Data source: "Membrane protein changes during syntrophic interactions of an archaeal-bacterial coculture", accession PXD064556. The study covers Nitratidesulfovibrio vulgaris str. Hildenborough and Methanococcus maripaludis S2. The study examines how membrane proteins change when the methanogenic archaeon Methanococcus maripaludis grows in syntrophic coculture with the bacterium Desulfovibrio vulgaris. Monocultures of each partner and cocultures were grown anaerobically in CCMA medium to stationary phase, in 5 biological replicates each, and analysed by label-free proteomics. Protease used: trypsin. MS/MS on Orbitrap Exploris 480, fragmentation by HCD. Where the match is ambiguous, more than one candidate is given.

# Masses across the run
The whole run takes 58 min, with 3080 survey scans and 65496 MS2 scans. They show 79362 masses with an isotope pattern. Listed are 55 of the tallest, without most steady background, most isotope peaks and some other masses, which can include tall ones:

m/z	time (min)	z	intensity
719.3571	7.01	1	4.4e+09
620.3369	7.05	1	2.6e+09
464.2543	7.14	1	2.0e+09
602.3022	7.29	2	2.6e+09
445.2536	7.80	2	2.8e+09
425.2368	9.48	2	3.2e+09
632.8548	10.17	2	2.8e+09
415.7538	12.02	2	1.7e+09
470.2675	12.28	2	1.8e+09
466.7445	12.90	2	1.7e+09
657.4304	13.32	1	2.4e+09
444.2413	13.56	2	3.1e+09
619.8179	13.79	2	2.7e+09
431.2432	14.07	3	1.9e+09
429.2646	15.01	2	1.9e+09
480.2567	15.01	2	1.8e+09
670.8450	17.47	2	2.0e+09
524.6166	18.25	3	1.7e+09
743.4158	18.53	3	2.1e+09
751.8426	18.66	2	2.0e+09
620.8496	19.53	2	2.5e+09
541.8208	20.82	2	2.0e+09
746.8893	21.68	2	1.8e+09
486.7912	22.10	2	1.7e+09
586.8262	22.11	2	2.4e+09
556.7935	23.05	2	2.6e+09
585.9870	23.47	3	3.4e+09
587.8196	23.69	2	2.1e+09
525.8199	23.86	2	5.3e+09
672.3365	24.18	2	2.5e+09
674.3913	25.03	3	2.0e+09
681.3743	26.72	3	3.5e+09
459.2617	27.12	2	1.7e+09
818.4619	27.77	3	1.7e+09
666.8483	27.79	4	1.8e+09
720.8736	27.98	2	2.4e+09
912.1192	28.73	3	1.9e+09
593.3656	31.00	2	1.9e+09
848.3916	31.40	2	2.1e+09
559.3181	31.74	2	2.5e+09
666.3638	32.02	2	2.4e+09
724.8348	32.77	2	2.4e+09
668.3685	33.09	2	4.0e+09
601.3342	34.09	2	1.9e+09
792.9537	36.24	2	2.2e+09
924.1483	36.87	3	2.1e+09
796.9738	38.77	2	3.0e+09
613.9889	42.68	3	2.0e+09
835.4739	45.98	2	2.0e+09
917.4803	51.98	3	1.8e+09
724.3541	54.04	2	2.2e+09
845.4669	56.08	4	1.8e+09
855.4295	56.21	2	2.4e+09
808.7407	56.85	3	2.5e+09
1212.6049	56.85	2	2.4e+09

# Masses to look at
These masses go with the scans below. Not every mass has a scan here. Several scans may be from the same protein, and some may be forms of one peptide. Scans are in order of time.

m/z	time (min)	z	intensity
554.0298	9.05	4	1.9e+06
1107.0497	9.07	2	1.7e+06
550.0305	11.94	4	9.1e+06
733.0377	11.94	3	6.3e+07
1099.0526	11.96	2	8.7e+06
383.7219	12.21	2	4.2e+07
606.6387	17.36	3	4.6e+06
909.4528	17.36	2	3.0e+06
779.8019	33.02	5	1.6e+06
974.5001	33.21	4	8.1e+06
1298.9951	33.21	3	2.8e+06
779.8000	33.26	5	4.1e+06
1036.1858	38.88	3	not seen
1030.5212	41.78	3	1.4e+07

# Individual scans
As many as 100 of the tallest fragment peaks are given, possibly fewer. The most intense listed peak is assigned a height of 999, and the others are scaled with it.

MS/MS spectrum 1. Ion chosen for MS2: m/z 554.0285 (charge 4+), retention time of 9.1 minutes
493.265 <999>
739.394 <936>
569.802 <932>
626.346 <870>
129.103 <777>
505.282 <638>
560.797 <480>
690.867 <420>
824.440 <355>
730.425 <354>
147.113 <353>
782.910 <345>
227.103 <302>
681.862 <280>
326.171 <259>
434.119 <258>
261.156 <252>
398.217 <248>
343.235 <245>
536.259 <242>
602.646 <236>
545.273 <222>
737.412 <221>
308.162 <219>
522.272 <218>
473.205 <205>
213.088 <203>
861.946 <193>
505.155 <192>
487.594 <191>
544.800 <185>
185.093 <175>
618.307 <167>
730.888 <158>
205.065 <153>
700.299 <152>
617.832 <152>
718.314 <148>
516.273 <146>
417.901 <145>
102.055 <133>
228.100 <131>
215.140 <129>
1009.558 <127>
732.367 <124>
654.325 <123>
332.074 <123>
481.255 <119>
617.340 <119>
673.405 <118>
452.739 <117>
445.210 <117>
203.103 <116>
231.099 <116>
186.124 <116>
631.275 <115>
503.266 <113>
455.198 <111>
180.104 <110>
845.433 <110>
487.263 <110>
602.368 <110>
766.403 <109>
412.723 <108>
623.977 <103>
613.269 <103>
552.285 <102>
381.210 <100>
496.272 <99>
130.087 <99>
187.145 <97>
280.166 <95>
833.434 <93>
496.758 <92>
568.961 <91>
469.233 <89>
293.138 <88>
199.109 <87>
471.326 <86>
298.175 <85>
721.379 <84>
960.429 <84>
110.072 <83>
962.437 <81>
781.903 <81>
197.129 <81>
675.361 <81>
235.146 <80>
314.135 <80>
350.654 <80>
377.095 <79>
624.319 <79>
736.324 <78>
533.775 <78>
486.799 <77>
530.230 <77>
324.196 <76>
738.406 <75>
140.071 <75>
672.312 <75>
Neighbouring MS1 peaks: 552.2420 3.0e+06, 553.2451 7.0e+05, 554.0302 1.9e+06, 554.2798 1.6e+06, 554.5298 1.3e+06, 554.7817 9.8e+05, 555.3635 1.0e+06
Call: ETIM[+15.9949]GTSPEIEGKSPNKHNK (prob. 99%)
From: Elongation factor 2 (fusA, Q6LXI2)
What each peak is: 102.055 (a(1)), 110.072 (immonium H), 129.103 (y(1)-H2O), 130.087 (y(1)-NH3), 147.113 (y(1)), 185.093 (internal SP), 186.124 (internal GK), 187.145 (internal TI-CO), 197.129 (internal TI-H2O), 199.109 (internal PE-CO), 203.103 (a(2)), 205.065 (internal M[+15.9949]G), 213.088 (b(2)-H2O), 215.140 (internal TI), 227.103 (internal PE), 231.099 (b(2)), 261.156 (y(2)), 314.135 (internal SPE), 326.171 (b(3)-H2O), 398.217 (y(3)), 412.723 (y(7) 2+), 417.901 (y(11) 3+), 469.233 (internal PEIE), 473.205 (b(4)-H2O), 493.265 (y(13) 3+), 496.272 (y(9)-H2O 2+), 505.282 (y(9) 2+), 522.272 (y(14) 3+), 530.230 (b(5)-H2O), 560.797 (y(10)-H2O 2+), 569.802 (y(10) 2+), 617.340 (y(11)-H2O 2+), 617.832 (y(11)-NH3 2+), 623.977 (y(17) 3+), 626.346 (y(11) 2+), 631.275 (b(6)-H2O), 681.862 (y(12)-H2O 2+), 690.867 (y(12) 2+), 718.314 (b(7)-H2O), 730.888 (y(13)-NH3 2+), 736.324 (b(7)), 737.412 (y(6)), 739.394 (y(13) 2+), 782.910 (y(14) 2+), 824.440 (y(7)), 833.434 (y(15) 2+), 861.946 (y(16) 2+), 1009.558 (y(9))

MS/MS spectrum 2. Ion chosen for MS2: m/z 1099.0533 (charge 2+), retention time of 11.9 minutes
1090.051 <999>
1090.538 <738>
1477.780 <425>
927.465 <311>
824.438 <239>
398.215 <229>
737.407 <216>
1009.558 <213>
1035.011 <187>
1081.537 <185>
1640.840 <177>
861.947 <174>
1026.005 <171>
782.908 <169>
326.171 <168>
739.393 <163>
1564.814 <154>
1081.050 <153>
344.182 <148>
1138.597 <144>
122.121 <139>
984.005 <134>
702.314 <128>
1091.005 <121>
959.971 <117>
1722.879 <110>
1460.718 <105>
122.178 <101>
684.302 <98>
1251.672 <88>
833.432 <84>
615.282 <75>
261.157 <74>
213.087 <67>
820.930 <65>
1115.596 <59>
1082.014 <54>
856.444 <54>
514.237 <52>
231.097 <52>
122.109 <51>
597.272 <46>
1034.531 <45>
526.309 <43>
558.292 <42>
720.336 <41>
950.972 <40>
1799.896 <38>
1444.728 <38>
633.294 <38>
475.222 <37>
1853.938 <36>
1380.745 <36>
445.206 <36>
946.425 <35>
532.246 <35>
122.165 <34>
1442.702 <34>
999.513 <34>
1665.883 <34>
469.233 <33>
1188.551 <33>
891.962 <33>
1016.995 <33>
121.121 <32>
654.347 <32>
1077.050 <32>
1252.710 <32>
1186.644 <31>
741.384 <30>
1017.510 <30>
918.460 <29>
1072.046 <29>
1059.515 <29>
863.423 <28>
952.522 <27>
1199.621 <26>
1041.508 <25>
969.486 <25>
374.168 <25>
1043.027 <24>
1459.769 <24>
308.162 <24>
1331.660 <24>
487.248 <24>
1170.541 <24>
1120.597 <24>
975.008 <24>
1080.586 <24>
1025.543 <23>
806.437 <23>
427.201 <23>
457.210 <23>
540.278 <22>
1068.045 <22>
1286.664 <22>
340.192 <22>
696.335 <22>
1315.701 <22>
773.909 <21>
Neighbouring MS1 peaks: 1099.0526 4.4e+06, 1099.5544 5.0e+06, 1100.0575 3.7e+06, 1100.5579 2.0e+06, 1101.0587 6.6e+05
Relative to scan 1, this peptide measures about 15.99 Da lighter. The peaks in common include scan 1's y(3), y(6), y(7), y(9), y(13) 2+, y(14) 2+, y(15) 2+ and y(16) 2+. Shifted by that mass: that scan's b(7) to 720.336.
Call: ETIMGTSPEIEGKSPNKHNK (prob. 99%)
From: Elongation factor 2 (fusA, Q6LXI2)
What each peak is: 213.087 (b(2)-H2O), 231.097 (b(2)), 261.157 (y(2)), 326.171 (b(3)-H2O), 344.182 (b(3)), 398.215 (y(3)), 457.210 (b(4)-H2O), 469.233 (internal PEIE), 475.222 (b(4)), 514.237 (b(5)-H2O), 526.309 (y(4)), 532.246 (b(5)), 615.282 (b(6)-H2O), 633.294 (b(6)), 654.347 (internal PEIEGK), 702.314 (b(7)-H2O), 720.336 (b(7)), 737.407 (y(6)), 739.393 (y(13) 2+), 773.909 (y(14)-H2O 2+), 782.908 (y(14) 2+), 806.437 (y(7)-H2O), 824.438 (y(7)), 833.432 (y(15) 2+), 861.947 (y(16) 2+), 918.460 (y(17)-H2O 2+), 927.465 (y(17) 2+), 946.425 (b(9)), 952.522 (y(8)), 959.971 (b(18)-H2O 2+), 975.008 (y(18)-H2O 2+), 984.005 (y(18) 2+), 1009.558 (y(9)), 1016.995 (b(19)-H2O 2+), 1026.005 (b(19) 2+), 1034.531 (y(19) 2+), 1041.508 (b(10)-H2O), 1059.515 (b(10)), 1090.051 (precursor-H2O 2+), 1090.538 (precursor-NH3 2+), 1120.597 (y(10)-H2O), 1138.597 (y(10)), 1170.541 (b(11)-H2O), 1188.551 (b(11)), 1251.672 (y(11)), 1380.745 (y(12)), 1442.702 (b(14)-H2O), 1459.769 (y(13)-H2O), 1460.718 (b(14)), 1477.780 (y(13)), 1564.814 (y(14)), 1665.883 (y(15)), 1722.879 (y(16)), 1799.896 (b(17)), 1853.938 (y(17))

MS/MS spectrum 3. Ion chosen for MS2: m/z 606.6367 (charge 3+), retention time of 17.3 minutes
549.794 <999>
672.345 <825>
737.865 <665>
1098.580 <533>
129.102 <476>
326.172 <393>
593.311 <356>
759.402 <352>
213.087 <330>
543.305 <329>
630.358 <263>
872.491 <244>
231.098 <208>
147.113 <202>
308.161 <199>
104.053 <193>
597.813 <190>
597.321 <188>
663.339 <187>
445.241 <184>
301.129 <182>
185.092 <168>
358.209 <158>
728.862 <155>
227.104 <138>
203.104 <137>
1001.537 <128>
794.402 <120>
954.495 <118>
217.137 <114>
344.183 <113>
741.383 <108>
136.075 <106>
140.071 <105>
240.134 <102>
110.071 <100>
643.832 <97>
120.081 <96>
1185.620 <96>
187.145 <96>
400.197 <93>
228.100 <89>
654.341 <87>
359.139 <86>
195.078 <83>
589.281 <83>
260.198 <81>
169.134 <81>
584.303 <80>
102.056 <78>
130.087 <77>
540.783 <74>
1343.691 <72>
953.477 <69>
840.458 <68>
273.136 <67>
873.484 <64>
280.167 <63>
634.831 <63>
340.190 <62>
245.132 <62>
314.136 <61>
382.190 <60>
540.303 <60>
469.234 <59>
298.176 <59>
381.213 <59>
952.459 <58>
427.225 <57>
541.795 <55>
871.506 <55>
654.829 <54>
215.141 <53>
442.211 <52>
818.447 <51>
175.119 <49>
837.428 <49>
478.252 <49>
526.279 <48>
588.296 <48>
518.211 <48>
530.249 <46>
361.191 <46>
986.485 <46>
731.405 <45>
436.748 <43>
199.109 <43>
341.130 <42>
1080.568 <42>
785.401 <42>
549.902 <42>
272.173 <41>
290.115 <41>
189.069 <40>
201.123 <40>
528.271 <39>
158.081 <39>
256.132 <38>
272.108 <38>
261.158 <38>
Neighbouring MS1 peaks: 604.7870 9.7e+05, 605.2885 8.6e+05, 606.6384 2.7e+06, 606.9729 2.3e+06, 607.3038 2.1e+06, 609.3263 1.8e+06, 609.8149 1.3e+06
Compared with scan 2, the neutral mass is about 379.20 Da lighter. Recurring here: that scan's b(2), b(3) and y(2). Moved by the same mass: that scan's y(6) to 358.209 (y(3) here), y(7) to 445.241 (y(4) here), y(9) to 630.358 (y(6) here), y(10) to 759.402 (y(7) here), y(12) to 1001.537 (y(9) here).
Call: ETIMGTSPEIEGKSPNK (prob. 99%)
From: Elongation factor 2 (fusA, Q6LXI2)
What each peak is: 102.056 (a(1)), 104.053 (immonium M), 129.102 (y(1)-H2O), 130.087 (y(1)-NH3), 147.113 (y(1)), 185.092 (internal SP), 187.145 (internal TI-CO), 189.069 (internal MG), 199.109 (internal PE-CO), 203.104 (a(2)), 213.087 (b(2)-H2O), 215.141 (internal TI), 217.137 (internal IM-CO), 227.104 (internal PE), 231.098 (b(2)), 245.132 (internal IM), 261.158 (y(2)), 272.108 (internal MGT-H2O), 290.115 (internal MGT), 314.136 (internal SPE), 326.172 (b(3)-H2O), 344.183 (b(3)), 358.209 (y(3)), 436.748 (y(8) 2+), 445.241 (y(4)), 540.783 (y(10)-H2O 2+), 549.794 (y(10) 2+), 584.303 (y(11)-H2O 2+), 593.311 (y(11) 2+), 630.358 (y(6)), 634.831 (y(12)-H2O 2+), 643.832 (y(12) 2+), 663.339 (y(13)-H2O 2+), 672.345 (y(13) 2+), 728.862 (y(14)-H2O 2+), 737.865 (y(14) 2+), 759.402 (y(7)), 785.401 (y(15)-H2O 2+), 794.402 (y(15) 2+), 872.491 (y(8)), 1001.537 (y(9)), 1080.568 (y(10)-H2O), 1098.580 (y(10)), 1185.620 (y(11)), 1343.691 (y(13))

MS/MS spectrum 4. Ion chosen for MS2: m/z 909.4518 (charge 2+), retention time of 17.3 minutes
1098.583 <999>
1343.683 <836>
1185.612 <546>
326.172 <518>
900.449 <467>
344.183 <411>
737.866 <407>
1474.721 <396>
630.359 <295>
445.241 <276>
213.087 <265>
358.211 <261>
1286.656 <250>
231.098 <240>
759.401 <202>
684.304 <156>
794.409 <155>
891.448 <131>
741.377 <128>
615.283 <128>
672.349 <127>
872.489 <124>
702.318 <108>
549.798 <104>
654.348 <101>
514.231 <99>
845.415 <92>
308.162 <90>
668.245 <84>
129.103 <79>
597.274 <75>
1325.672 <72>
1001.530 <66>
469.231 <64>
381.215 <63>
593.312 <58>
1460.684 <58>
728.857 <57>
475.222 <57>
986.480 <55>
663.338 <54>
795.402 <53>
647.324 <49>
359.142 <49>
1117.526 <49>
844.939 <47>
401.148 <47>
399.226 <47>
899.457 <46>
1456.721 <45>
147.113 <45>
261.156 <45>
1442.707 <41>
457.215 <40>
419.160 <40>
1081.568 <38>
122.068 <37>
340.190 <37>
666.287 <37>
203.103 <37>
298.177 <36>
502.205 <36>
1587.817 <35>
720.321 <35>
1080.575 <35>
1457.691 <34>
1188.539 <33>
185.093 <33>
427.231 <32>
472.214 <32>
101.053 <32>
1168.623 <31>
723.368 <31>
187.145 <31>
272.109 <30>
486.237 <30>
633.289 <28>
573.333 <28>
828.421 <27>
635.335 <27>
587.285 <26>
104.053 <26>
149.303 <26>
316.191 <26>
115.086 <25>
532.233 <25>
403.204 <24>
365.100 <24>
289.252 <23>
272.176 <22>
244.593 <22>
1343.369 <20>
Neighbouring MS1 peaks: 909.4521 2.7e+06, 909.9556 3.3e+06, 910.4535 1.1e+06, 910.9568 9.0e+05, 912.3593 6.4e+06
Same neutral mass as scan 3, at another charge and at about the same time. Shared peaks include scan 3's y(10), y(10) 2+, y(11), y(11) 2+, y(13), y(13) 2+, y(14) 2+ and y(15) 2+.
Call: ETIMGTSPEIEGKSPNK (prob. 99%)
From: Elongation factor 2 (fusA, Q6LXI2)
What each peak is: 104.053 (immonium M), 129.103 (y(1)-H2O), 147.113 (y(1)), 185.093 (internal SP), 203.103 (a(2)), 213.087 (b(2)-H2O), 231.098 (b(2)), 261.156 (y(2)), 316.191 (a(3)), 326.172 (b(3)-H2O), 340.190 (internal PEI), 344.183 (b(3)), 358.211 (y(3)), 403.204 (internal TIMG), 427.231 (y(4)-H2O), 445.241 (y(4)), 457.215 (b(4)-H2O), 469.231 (internal PEIE), 475.222 (b(4)), 514.231 (b(5)-H2O), 549.798 (y(10) 2+), 573.333 (y(5)), 593.312 (y(11) 2+), 615.283 (b(6)-H2O), 630.359 (y(6)), 633.289 (b(6)), 654.348 (internal PEIEGK), 663.338 (y(13)-H2O 2+), 672.349 (y(13) 2+), 702.318 (b(7)-H2O), 720.321 (b(7)), 728.857 (y(14)-H2O 2+), 737.866 (y(14) 2+), 759.401 (y(7)), 794.409 (y(15) 2+), 844.939 (y(16) 2+), 872.489 (y(8)), 900.449 (precursor-H2O 2+), 1001.530 (y(9)), 1080.575 (y(10)-H2O), 1081.568 (y(10)-NH3), 1098.583 (y(10)), 1185.612 (y(11)), 1188.539 (b(11)), 1286.656 (y(12)), 1325.672 (y(13)-H2O), 1343.683 (y(13)), 1442.707 (b(14)-H2O), 1456.721 (y(14)-H2O), 1457.691 (y(14)-NH3), 1460.684 (b(14)), 1474.721 (y(14)), 1587.817 (y(15))

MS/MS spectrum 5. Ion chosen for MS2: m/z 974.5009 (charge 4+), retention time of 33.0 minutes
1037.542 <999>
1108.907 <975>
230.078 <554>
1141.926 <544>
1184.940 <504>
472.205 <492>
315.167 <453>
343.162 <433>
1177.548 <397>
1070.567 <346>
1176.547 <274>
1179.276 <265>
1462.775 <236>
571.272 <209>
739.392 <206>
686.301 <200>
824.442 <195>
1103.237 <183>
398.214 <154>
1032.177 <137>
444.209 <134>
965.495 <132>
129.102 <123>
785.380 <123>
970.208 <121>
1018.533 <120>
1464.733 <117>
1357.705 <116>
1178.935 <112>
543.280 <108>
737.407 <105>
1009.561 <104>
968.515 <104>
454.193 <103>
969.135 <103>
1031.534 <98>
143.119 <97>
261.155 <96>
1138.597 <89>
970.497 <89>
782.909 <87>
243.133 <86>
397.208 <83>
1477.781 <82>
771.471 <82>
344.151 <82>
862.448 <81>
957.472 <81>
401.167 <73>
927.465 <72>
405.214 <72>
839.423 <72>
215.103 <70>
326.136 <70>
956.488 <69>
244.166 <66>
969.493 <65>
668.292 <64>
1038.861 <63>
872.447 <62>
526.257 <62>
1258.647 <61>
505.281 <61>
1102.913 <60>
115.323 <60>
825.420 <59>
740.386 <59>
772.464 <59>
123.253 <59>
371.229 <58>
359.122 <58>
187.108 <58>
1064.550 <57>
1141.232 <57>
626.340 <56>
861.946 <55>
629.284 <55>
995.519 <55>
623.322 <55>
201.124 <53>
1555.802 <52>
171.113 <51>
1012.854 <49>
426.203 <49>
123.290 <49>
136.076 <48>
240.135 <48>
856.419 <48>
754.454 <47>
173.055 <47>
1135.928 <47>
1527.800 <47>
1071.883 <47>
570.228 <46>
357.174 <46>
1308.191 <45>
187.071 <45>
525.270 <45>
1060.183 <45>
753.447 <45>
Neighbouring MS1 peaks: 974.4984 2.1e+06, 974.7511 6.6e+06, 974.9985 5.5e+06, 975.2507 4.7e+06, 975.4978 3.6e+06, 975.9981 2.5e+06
Relative to scan 2, this peptide measures about 1697.88 Da heavier. The peaks in common include that scan's y(7), y(9), y(10), y(13), y(13) 2+, y(14) 2+, y(16) 2+ and y(17) 2+.
Call: DGGIEVDVGEPIVVYRETIMGTSPEIEGKSPNKHNK (prob. 99%)
From: Elongation factor 2 (fusA, Q6LXI2)
What each peak is: 129.102 (y(1)-H2O), 136.076 (immonium Y), 143.119 (internal GI-CO), 171.113 (internal GI), 173.055 (b(2)), 187.071 (internal GE), 187.108 (internal VD-CO), 215.103 (internal VD), 230.078 (b(3)), 243.133 (internal IE), 261.155 (y(2)), 315.167 (a(4)), 343.162 (b(4)), 397.208 (internal GEPI), 398.214 (y(3)), 401.167 (internal DVGE), 444.209 (a(5)), 454.193 (b(5)-H2O), 472.205 (b(5)), 505.281 (y(9) 2+), 543.280 (a(6)), 571.272 (b(6)), 623.322 (y(5)-NH3), 626.340 (y(11) 2+), 668.292 (b(7)-H2O), 686.301 (b(7)), 737.407 (y(6)), 739.392 (y(13) 2+), 782.909 (y(14) 2+), 824.442 (y(7)), 839.423 (y(22) 3+), 861.946 (y(16) 2+), 862.448 (y(16) 2+ iso1), 872.447 (y(23) 3+), 927.465 (y(17) 2+), 1009.561 (y(9)), 1018.533 (y(27) 3+), 1037.542 (y(28) 3+), 1070.567 (y(29) 3+), 1108.907 (y(30) 3+), 1138.597 (y(10)), 1141.926 (y(31) 3+), 1184.940 (y(32) 3+), 1258.647 (y(22) 2+), 1357.705 (y(24) 2+), 1462.775 (y(26) 2+), 1477.781 (y(13)), 1555.802 (y(28) 2+)

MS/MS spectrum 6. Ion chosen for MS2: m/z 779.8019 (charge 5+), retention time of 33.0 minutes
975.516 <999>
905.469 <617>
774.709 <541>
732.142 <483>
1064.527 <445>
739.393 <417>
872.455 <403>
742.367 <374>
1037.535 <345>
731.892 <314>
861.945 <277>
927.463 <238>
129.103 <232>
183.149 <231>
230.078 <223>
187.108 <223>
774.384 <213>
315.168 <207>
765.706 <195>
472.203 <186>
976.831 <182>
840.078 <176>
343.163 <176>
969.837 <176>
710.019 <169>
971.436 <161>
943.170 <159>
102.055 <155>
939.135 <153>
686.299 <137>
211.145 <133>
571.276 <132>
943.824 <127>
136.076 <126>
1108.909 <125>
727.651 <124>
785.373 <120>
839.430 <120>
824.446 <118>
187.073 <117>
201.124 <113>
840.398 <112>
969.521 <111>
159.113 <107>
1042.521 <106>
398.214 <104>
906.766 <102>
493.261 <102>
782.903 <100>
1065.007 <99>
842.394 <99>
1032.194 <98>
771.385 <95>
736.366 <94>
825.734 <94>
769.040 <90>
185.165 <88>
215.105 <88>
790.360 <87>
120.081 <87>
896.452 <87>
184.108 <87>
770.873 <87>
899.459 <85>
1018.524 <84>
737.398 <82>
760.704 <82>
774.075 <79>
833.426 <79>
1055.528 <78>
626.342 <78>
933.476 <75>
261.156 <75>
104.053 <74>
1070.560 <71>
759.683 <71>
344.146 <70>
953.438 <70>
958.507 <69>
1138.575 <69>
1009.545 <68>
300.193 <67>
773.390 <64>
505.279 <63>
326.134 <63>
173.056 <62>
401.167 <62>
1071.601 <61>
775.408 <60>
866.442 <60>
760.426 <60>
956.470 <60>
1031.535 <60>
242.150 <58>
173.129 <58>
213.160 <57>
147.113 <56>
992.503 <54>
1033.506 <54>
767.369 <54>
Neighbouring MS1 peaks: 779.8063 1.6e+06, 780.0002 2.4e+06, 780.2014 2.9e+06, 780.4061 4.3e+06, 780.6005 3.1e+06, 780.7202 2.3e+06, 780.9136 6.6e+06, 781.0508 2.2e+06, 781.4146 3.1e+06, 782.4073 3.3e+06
The same neutral mass as scan 5, at another charge and at about the same time. The peaks in common include that scan's y(16) 2+, y(17) 2+, y(22) 3+, y(23) 3+, y(27) 3+, y(28) 3+, y(29) 3+ and y(30) 3+.
Call: DGGIEVDVGEPIVVYRETIMGTSPEIEGKSPNKHNK (prob. 99%)
From: Elongation factor 2 (fusA, Q6LXI2)
What each peak is: 102.055 (immonium E), 104.053 (immonium M), 129.103 (y(1)-H2O), 136.076 (immonium Y), 147.113 (y(1)), 173.056 (b(2)), 183.149 (internal PI-CO), 185.165 (internal IV-CO), 187.073 (internal GE), 187.108 (internal VD-CO), 211.145 (internal PI), 213.160 (internal IV), 215.105 (internal VD), 230.078 (b(3)), 261.156 (y(2)), 315.168 (a(4)), 326.134 (internal EVD-H2O), 343.163 (b(4)), 344.146 (internal EVD), 398.214 (y(3)), 401.167 (internal DVGE), 472.203 (b(5)), 493.261 (y(13) 3+), 505.279 (y(9) 2+), 571.276 (b(6)), 626.342 (y(11) 2+), 686.299 (b(7)), 737.398 (y(6)), 739.393 (y(13) 2+), 767.369 (b(8)-H2O), 774.384 (y(14)-NH3 2+), 782.903 (y(14) 2+), 785.373 (b(8)), 824.446 (y(7)), 833.426 (y(15) 2+), 839.430 (y(22) 3+), 842.394 (b(9)), 861.945 (y(16) 2+), 872.455 (y(23) 3+), 905.469 (y(24) 3+), 927.463 (y(17) 2+), 943.170 (y(25) 3+), 953.438 (b(10)-H2O), 956.470 (b(18)-NH3 2+), 971.436 (b(10)), 975.516 (y(26) 3+), 1009.545 (y(9)), 1018.524 (y(27) 3+), 1037.535 (y(28) 3+), 1070.560 (y(29) 3+), 1108.909 (y(30) 3+), 1138.575 (y(10))

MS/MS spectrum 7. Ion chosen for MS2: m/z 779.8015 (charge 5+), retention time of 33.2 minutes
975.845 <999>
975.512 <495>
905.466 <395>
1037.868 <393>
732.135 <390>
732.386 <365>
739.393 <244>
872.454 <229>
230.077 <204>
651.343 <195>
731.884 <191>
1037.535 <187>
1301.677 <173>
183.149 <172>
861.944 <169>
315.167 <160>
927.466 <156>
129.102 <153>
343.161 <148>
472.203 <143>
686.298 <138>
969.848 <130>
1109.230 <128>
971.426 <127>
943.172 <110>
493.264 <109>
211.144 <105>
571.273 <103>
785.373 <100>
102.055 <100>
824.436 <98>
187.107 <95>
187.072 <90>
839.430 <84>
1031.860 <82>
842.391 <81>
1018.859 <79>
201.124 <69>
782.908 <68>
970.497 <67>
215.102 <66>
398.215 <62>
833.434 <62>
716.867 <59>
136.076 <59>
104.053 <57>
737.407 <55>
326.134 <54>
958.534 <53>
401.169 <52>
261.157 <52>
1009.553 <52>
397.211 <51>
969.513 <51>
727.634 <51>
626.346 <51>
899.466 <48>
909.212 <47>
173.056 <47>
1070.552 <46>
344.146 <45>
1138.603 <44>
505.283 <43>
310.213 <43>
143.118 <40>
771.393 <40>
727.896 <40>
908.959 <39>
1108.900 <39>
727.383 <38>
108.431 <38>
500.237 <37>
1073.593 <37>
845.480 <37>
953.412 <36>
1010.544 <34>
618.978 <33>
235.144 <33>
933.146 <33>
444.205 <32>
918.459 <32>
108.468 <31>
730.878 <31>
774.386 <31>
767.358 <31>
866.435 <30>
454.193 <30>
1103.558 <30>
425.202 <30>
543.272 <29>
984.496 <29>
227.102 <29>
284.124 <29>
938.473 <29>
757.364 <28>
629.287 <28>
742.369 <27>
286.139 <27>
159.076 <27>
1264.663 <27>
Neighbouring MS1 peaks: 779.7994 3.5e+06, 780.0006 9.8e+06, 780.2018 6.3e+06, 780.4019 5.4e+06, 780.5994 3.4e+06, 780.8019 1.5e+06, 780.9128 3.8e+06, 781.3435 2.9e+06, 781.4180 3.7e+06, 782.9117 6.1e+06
The same precursor as scan 6 and at about the same time. The peaks in common include scan 6's y(22) 3+, y(23) 3+, y(24) 3+, y(25) 3+, y(26) 3+, y(28) 3+, y(29) 3+ and y(30) 3+.
Call: DGGIEVDVGEPIVVYRETIMGTSPEIEGKSPNKHNK (prob. 99%)
From: Elongation factor 2 (fusA, Q6LXI2)
What each peak is: 102.055 (immonium E), 104.053 (immonium M), 129.102 (y(1)-H2O), 136.076 (immonium Y), 159.076 (internal GT), 173.056 (b(2)), 183.149 (internal PI-CO), 187.072 (internal GE), 187.107 (internal VD-CO), 211.144 (internal PI), 215.102 (internal VD), 227.102 (internal EP), 230.077 (b(3)), 261.157 (y(2)), 284.124 (internal GEP), 286.139 (internal VGE), 310.213 (internal PIV), 315.167 (a(4)), 326.134 (internal EVD-H2O), 343.161 (b(4)), 344.146 (internal EVD), 397.211 (internal GEPI), 398.215 (y(3)), 401.169 (internal DVGE), 454.193 (b(5)-H2O), 472.203 (b(5)), 493.264 (y(13) 3+), 505.283 (y(9) 2+), 571.273 (b(6)), 626.346 (y(11) 2+), 686.298 (b(7)), 730.878 (y(13)-NH3 2+), 737.407 (y(6)), 739.393 (y(13) 2+), 767.358 (b(8)-H2O), 774.386 (y(14)-NH3 2+), 782.908 (y(14) 2+), 785.373 (b(8)), 824.436 (y(7)), 833.434 (y(15) 2+), 839.430 (y(22) 3+), 842.391 (b(9)), 861.944 (y(16) 2+), 872.454 (y(23) 3+), 905.466 (y(24) 3+), 918.459 (y(17)-H2O 2+), 927.466 (y(17) 2+), 943.172 (y(25) 3+), 953.412 (b(10)-H2O), 971.426 (b(10)), 975.512 (y(26) 3+), 975.845 (y(26) 3+ iso1), 1009.553 (y(9)), 1037.535 (y(28) 3+), 1037.868 (y(28) 3+ iso1), 1070.552 (y(29) 3+), 1108.900 (y(30) 3+), 1109.230 (y(30) 3+ iso1), 1138.603 (y(10))

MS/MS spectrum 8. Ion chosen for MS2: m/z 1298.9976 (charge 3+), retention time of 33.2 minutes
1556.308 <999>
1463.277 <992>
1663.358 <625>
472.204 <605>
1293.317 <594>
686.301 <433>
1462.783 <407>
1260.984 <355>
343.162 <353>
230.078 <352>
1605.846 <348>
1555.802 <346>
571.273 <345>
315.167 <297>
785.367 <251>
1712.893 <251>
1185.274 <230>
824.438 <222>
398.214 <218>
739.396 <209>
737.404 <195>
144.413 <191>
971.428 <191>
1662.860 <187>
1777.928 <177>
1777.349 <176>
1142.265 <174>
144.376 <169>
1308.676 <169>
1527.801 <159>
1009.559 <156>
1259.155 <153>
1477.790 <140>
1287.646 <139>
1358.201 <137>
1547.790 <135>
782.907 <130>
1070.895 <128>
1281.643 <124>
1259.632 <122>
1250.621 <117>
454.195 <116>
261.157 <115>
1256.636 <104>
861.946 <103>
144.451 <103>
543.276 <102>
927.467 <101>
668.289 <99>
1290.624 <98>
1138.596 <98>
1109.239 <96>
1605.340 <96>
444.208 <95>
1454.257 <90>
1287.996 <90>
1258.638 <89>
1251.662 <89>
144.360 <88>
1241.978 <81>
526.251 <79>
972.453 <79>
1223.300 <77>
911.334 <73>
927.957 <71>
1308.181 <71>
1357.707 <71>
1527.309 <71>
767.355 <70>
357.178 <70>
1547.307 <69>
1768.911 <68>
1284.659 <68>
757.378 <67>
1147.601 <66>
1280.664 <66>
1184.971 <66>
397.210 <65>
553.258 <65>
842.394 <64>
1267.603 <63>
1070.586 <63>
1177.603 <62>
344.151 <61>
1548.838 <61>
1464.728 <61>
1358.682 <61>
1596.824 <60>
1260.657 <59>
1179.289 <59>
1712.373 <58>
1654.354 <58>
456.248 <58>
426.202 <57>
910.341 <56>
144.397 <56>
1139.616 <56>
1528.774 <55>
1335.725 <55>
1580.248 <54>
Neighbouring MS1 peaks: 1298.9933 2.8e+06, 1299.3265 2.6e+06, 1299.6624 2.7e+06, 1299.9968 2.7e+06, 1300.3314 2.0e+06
The same neutral mass as scan 7, at another charge and at about the same time. The peaks in common include that scan's y(6), y(7), y(9), y(10), y(13) 2+, y(14) 2+, y(16) 2+ and y(17) 2+.
Call: DGGIEVDVGEPIVVYRETIMGTSPEIEGKSPNKHNK (prob. 99%)
From: Elongation factor 2 (fusA, Q6LXI2)
What each peak is: 230.078 (b(3)), 261.157 (y(2)), 315.167 (a(4)), 343.162 (b(4)), 357.178 (internal GGIE), 397.210 (internal GEPI), 398.214 (y(3)), 444.208 (a(5)), 454.195 (b(5)-H2O), 472.204 (b(5)), 526.251 (internal PEIEG), 543.276 (a(6)), 553.258 (b(6)-H2O), 571.273 (b(6)), 668.289 (b(7)-H2O), 686.301 (b(7)), 737.404 (y(6)), 739.396 (y(13) 2+), 757.378 (a(8)), 767.355 (b(8)-H2O), 782.907 (y(14) 2+), 785.367 (b(8)), 824.438 (y(7)), 842.394 (b(9)), 861.946 (y(16) 2+), 927.467 (y(17) 2+), 971.428 (b(10)), 1009.559 (y(9)), 1138.596 (y(10)), 1251.662 (y(11)), 1258.638 (y(22) 2+), 1260.657 (y(35) 3+), 1293.317 (precursor-NH3 3+), 1308.181 (y(23) 2+), 1308.676 (y(23) 2+ iso1), 1357.707 (y(24) 2+), 1358.201 (y(24) 2+ iso1), 1454.257 (y(26)-NH3 2+), 1462.783 (y(26) 2+), 1463.277 (y(26) 2+ iso1), 1477.790 (y(13)), 1527.309 (y(27) 2+), 1527.801 (y(27) 2+ iso1), 1547.307 (y(28)-NH3 2+), 1547.790 (y(14)-NH3), 1555.802 (y(28) 2+), 1556.308 (y(28) 2+ iso1), 1596.824 (y(29)-NH3 2+), 1605.340 (y(29) 2+), 1605.846 (y(29) 2+ iso1), 1654.354 (y(30)-NH3 2+), 1662.860 (y(30) 2+), 1663.358 (y(30) 2+ iso1), 1712.373 (y(31) 2+)

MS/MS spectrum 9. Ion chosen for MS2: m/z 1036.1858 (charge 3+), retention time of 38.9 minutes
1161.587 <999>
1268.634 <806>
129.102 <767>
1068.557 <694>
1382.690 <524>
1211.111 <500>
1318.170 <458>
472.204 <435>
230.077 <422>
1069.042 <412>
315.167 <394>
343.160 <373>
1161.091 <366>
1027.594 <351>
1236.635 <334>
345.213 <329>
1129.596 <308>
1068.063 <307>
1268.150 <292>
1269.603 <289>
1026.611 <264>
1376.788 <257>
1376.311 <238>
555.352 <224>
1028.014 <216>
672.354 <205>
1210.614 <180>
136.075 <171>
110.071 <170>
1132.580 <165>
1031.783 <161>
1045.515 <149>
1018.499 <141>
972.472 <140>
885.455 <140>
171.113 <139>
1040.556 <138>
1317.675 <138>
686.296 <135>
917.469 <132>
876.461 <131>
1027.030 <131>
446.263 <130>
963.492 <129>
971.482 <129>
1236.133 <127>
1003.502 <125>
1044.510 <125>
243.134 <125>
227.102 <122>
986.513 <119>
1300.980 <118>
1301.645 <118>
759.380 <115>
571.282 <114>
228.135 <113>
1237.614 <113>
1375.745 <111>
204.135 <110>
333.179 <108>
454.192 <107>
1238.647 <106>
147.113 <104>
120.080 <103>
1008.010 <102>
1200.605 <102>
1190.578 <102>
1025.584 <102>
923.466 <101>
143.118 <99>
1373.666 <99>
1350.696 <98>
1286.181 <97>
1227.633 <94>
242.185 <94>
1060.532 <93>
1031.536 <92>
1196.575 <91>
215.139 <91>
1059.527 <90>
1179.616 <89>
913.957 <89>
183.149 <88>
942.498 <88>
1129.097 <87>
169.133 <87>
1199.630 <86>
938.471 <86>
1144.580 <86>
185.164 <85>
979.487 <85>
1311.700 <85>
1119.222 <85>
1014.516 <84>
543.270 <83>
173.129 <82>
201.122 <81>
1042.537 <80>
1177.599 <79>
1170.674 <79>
Call: DGGIEVDVGEPIVVYRETIM[+15.9949]GTSPEIEGK as its M+1 isotope (prob. 25%)
From: Elongation factor 2 (fusA, Q6LXI2), if the peptide is right
What each peak is: 129.102 (y(1)-H2O), 136.075 (immonium Y), 147.113 (y(1)), 204.135 (y(2)), 228.135 (internal GGI), 230.077 (b(3)), 315.167 (y(3)-H2O), 333.179 (y(3)), 343.160 (b(4)), 446.263 (y(4)), 454.192 (b(5)-H2O), 472.204 (b(5)), 571.282 (b(6)), 672.354 (y(6)), 686.296 (b(7)), 759.380 (y(7)), 917.469 (y(9)), 1014.516 (precursor-CH4SO 3+), 1059.527 (y(19)-NH3 2+), 1068.063 (y(19) 2+), 1068.557 (y(19) 2+ iso1), 1129.097 (y(21)-CH4SO 2+), 1129.596 (y(21)-CH4SO 2+ iso1), 1132.580 (y(20) 2+), 1161.091 (y(21) 2+), 1161.587 (y(21) 2+ iso1), 1177.599 (y(11)), 1210.614 (y(22) 2+), 1211.111 (y(22) 2+ iso1), 1236.133 (y(23)-CH4SO 2+), 1236.635 (y(23)-CH4SO 2+ iso1), 1268.150 (y(23) 2+), 1317.675 (y(24) 2+), 1318.170 (y(24) 2+ iso1), 1373.666 (y(25)-NH3 2+)

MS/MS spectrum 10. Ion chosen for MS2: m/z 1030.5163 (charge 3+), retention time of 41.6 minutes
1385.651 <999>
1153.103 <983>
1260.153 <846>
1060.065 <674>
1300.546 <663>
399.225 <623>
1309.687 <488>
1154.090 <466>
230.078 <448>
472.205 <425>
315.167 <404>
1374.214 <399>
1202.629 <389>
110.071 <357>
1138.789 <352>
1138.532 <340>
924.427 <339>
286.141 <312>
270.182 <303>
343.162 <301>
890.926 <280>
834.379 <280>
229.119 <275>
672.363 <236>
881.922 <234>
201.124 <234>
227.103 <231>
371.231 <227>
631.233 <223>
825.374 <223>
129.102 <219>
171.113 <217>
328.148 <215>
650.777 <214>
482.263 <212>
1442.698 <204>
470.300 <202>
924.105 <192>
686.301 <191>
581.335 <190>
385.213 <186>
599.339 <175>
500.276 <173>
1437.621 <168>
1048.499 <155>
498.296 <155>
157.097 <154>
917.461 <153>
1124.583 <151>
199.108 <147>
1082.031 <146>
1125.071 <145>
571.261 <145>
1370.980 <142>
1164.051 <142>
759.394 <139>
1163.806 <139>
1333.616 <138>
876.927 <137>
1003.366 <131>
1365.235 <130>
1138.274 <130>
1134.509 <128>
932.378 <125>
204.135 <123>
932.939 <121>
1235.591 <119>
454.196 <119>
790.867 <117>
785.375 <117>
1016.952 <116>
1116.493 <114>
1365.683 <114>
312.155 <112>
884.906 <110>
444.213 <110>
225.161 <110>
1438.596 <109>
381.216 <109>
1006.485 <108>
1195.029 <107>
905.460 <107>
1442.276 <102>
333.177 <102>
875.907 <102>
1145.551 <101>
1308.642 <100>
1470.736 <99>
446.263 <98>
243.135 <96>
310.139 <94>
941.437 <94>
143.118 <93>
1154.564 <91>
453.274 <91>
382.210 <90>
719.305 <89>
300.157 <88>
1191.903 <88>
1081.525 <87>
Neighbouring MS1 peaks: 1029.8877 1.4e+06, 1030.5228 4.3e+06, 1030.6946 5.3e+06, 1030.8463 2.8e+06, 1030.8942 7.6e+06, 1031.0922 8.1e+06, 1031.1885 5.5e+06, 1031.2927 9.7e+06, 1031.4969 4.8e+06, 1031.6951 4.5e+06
Compared with scan 8, this peptide measures about 805.44 Da lighter. Recurring here: that scan's b(3), b(4), b(5), b(7) and b(8). Moved by the same mass, divided by the ion's charge: that scan's y(23) 2+ to 905.460 (y(16) 2+ here), y(26) 2+ to 1060.065 (y(19) 2+ here), y(27) 2+ to 1124.583 (y(20) 2+ here), y(28) 2+ to 1153.103 (y(21) 2+ here), y(29) 2+ to 1202.629 (y(22) 2+ here).
Call: DGGIEVDVGEPIVVYRETIMGTSPEIEGK (prob. 99%)
From: Elongation factor 2 (fusA, Q6LXI2)
What each peak is: 129.102 (y(1)-H2O), 204.135 (y(2)), 230.078 (b(3)), 286.141 (internal VGE), 300.157 (internal GIE), 315.167 (y(3)-H2O), 333.177 (y(3)), 343.162 (b(4)), 399.225 (internal GIEV), 444.213 (a(5)), 446.263 (y(4)), 454.196 (b(5)-H2O), 472.205 (b(5)), 672.363 (y(6)), 686.301 (b(7)), 759.394 (y(7)), 785.375 (b(8)), 905.460 (y(16) 2+), 917.461 (y(9)), 1048.499 (y(10)), 1060.065 (y(19) 2+), 1124.583 (y(20) 2+), 1153.103 (y(21) 2+), 1202.629 (y(22) 2+), 1260.153 (y(23) 2+), 1309.687 (y(24) 2+), 1365.683 (y(25)-NH3 2+), 1374.214 (y(25) 2+)

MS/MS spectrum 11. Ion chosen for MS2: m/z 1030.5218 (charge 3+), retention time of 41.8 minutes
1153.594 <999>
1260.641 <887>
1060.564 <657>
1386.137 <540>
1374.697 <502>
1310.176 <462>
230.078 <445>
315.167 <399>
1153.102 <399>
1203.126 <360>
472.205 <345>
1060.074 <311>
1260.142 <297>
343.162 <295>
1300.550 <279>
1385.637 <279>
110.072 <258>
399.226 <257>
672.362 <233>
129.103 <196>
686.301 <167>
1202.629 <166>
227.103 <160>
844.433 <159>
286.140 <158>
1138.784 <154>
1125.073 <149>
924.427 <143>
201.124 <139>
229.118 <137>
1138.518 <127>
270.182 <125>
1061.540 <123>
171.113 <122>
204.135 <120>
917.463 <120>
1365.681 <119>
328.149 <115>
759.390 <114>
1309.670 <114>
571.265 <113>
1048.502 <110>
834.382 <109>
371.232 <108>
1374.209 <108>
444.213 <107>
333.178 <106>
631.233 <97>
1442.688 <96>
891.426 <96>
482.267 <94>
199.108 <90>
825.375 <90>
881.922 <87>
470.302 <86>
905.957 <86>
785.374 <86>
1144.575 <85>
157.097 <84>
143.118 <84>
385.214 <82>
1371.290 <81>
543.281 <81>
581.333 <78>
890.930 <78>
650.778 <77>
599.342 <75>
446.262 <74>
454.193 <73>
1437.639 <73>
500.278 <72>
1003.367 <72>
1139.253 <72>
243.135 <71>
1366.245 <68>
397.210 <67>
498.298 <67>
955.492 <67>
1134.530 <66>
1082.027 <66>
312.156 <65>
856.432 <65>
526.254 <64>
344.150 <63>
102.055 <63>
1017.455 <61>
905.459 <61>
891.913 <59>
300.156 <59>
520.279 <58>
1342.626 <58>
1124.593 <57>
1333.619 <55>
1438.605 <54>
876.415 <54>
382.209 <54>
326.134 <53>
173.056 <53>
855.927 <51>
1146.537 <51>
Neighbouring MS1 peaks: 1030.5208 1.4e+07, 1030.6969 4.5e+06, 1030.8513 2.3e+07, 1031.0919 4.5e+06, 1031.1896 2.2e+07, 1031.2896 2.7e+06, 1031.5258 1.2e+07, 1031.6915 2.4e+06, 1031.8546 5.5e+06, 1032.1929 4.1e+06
Same precursor as scan 10 and at about the same time. Recurring here: scan 10's y(16) 2+, y(19) 2+, y(20) 2+, y(21) 2+, y(22) 2+, y(23) 2+, y(24) 2+ and y(25) 2+.
Call: DGGIEVDVGEPIVVYRETIMGTSPEIEGK (prob. 99%)
From: Elongation factor 2 (fusA, Q6LXI2)
What each peak is: 102.055 (immonium E), 129.103 (y(1)-H2O), 173.056 (b(2)), 204.135 (y(2)), 230.078 (b(3)), 286.140 (internal VGE), 300.156 (internal GIE), 315.167 (y(3)-H2O), 333.178 (y(3)), 343.162 (b(4)), 397.210 (internal GEPI), 399.226 (internal GIEV), 444.213 (a(5)), 446.262 (y(4)), 454.193 (b(5)-H2O), 472.205 (b(5)), 526.254 (internal PEIEG), 672.362 (y(6)), 686.301 (b(7)), 759.390 (y(7)), 785.374 (b(8)), 855.927 (y(15) 2+), 856.432 (y(15) 2+ iso1), 905.459 (y(16) 2+), 905.957 (b(17)-NH3 2+), 917.463 (y(9)), 1048.502 (y(10)), 1060.074 (y(19) 2+), 1124.593 (y(20) 2+), 1153.102 (y(21) 2+), 1153.594 (y(21) 2+ iso1), 1202.629 (y(22) 2+), 1203.126 (y(22) 2+ iso1), 1260.142 (y(23) 2+), 1309.670 (y(24) 2+), 1365.681 (y(25)-NH3 2+), 1374.209 (y(25) 2+)

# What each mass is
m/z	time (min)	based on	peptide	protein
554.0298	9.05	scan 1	ETIM[+15.9949]GTSPEIEGKSPNKHNK	fusA
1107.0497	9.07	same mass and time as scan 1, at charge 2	ETIM[+15.9949]GTSPEIEGKSPNKHNK	fusA
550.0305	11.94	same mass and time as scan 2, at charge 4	ETIMGTSPEIEGKSPNKHNK	fusA
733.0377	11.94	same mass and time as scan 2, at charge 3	ETIMGTSPEIEGKSPNKHNK	fusA
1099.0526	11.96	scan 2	ETIMGTSPEIEGKSPNKHNK	fusA
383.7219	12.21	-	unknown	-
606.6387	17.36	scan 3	ETIMGTSPEIEGKSPNK	fusA
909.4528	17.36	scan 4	ETIMGTSPEIEGKSPNK	fusA
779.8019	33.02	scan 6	DGGIEVDVGEPIVVYRETIMGTSPEIEGKSPNKHNK	fusA
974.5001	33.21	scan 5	DGGIEVDVGEPIVVYRETIMGTSPEIEGKSPNKHNK	fusA
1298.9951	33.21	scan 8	DGGIEVDVGEPIVVYRETIMGTSPEIEGKSPNKHNK	fusA
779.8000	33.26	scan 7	DGGIEVDVGEPIVVYRETIMGTSPEIEGKSPNKHNK	fusA
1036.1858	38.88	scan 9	DGGIEVDVGEPIVVYRETIM[+15.9949]GTSPEIEGK as its M+1 isotope (only a guess)	fusA, if the peptide is right
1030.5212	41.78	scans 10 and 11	DGGIEVDVGEPIVVYRETIMGTSPEIEGK	fusA

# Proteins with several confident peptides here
- Scans 1, 2, 3, 4, 5, 6, 7, 8, 10 and 11: 4 peptides of Elongation factor 2 (fusA, Q6LXI2). These scans cover residues 455-490 of its 727 residues. Scan 9 may belong here too.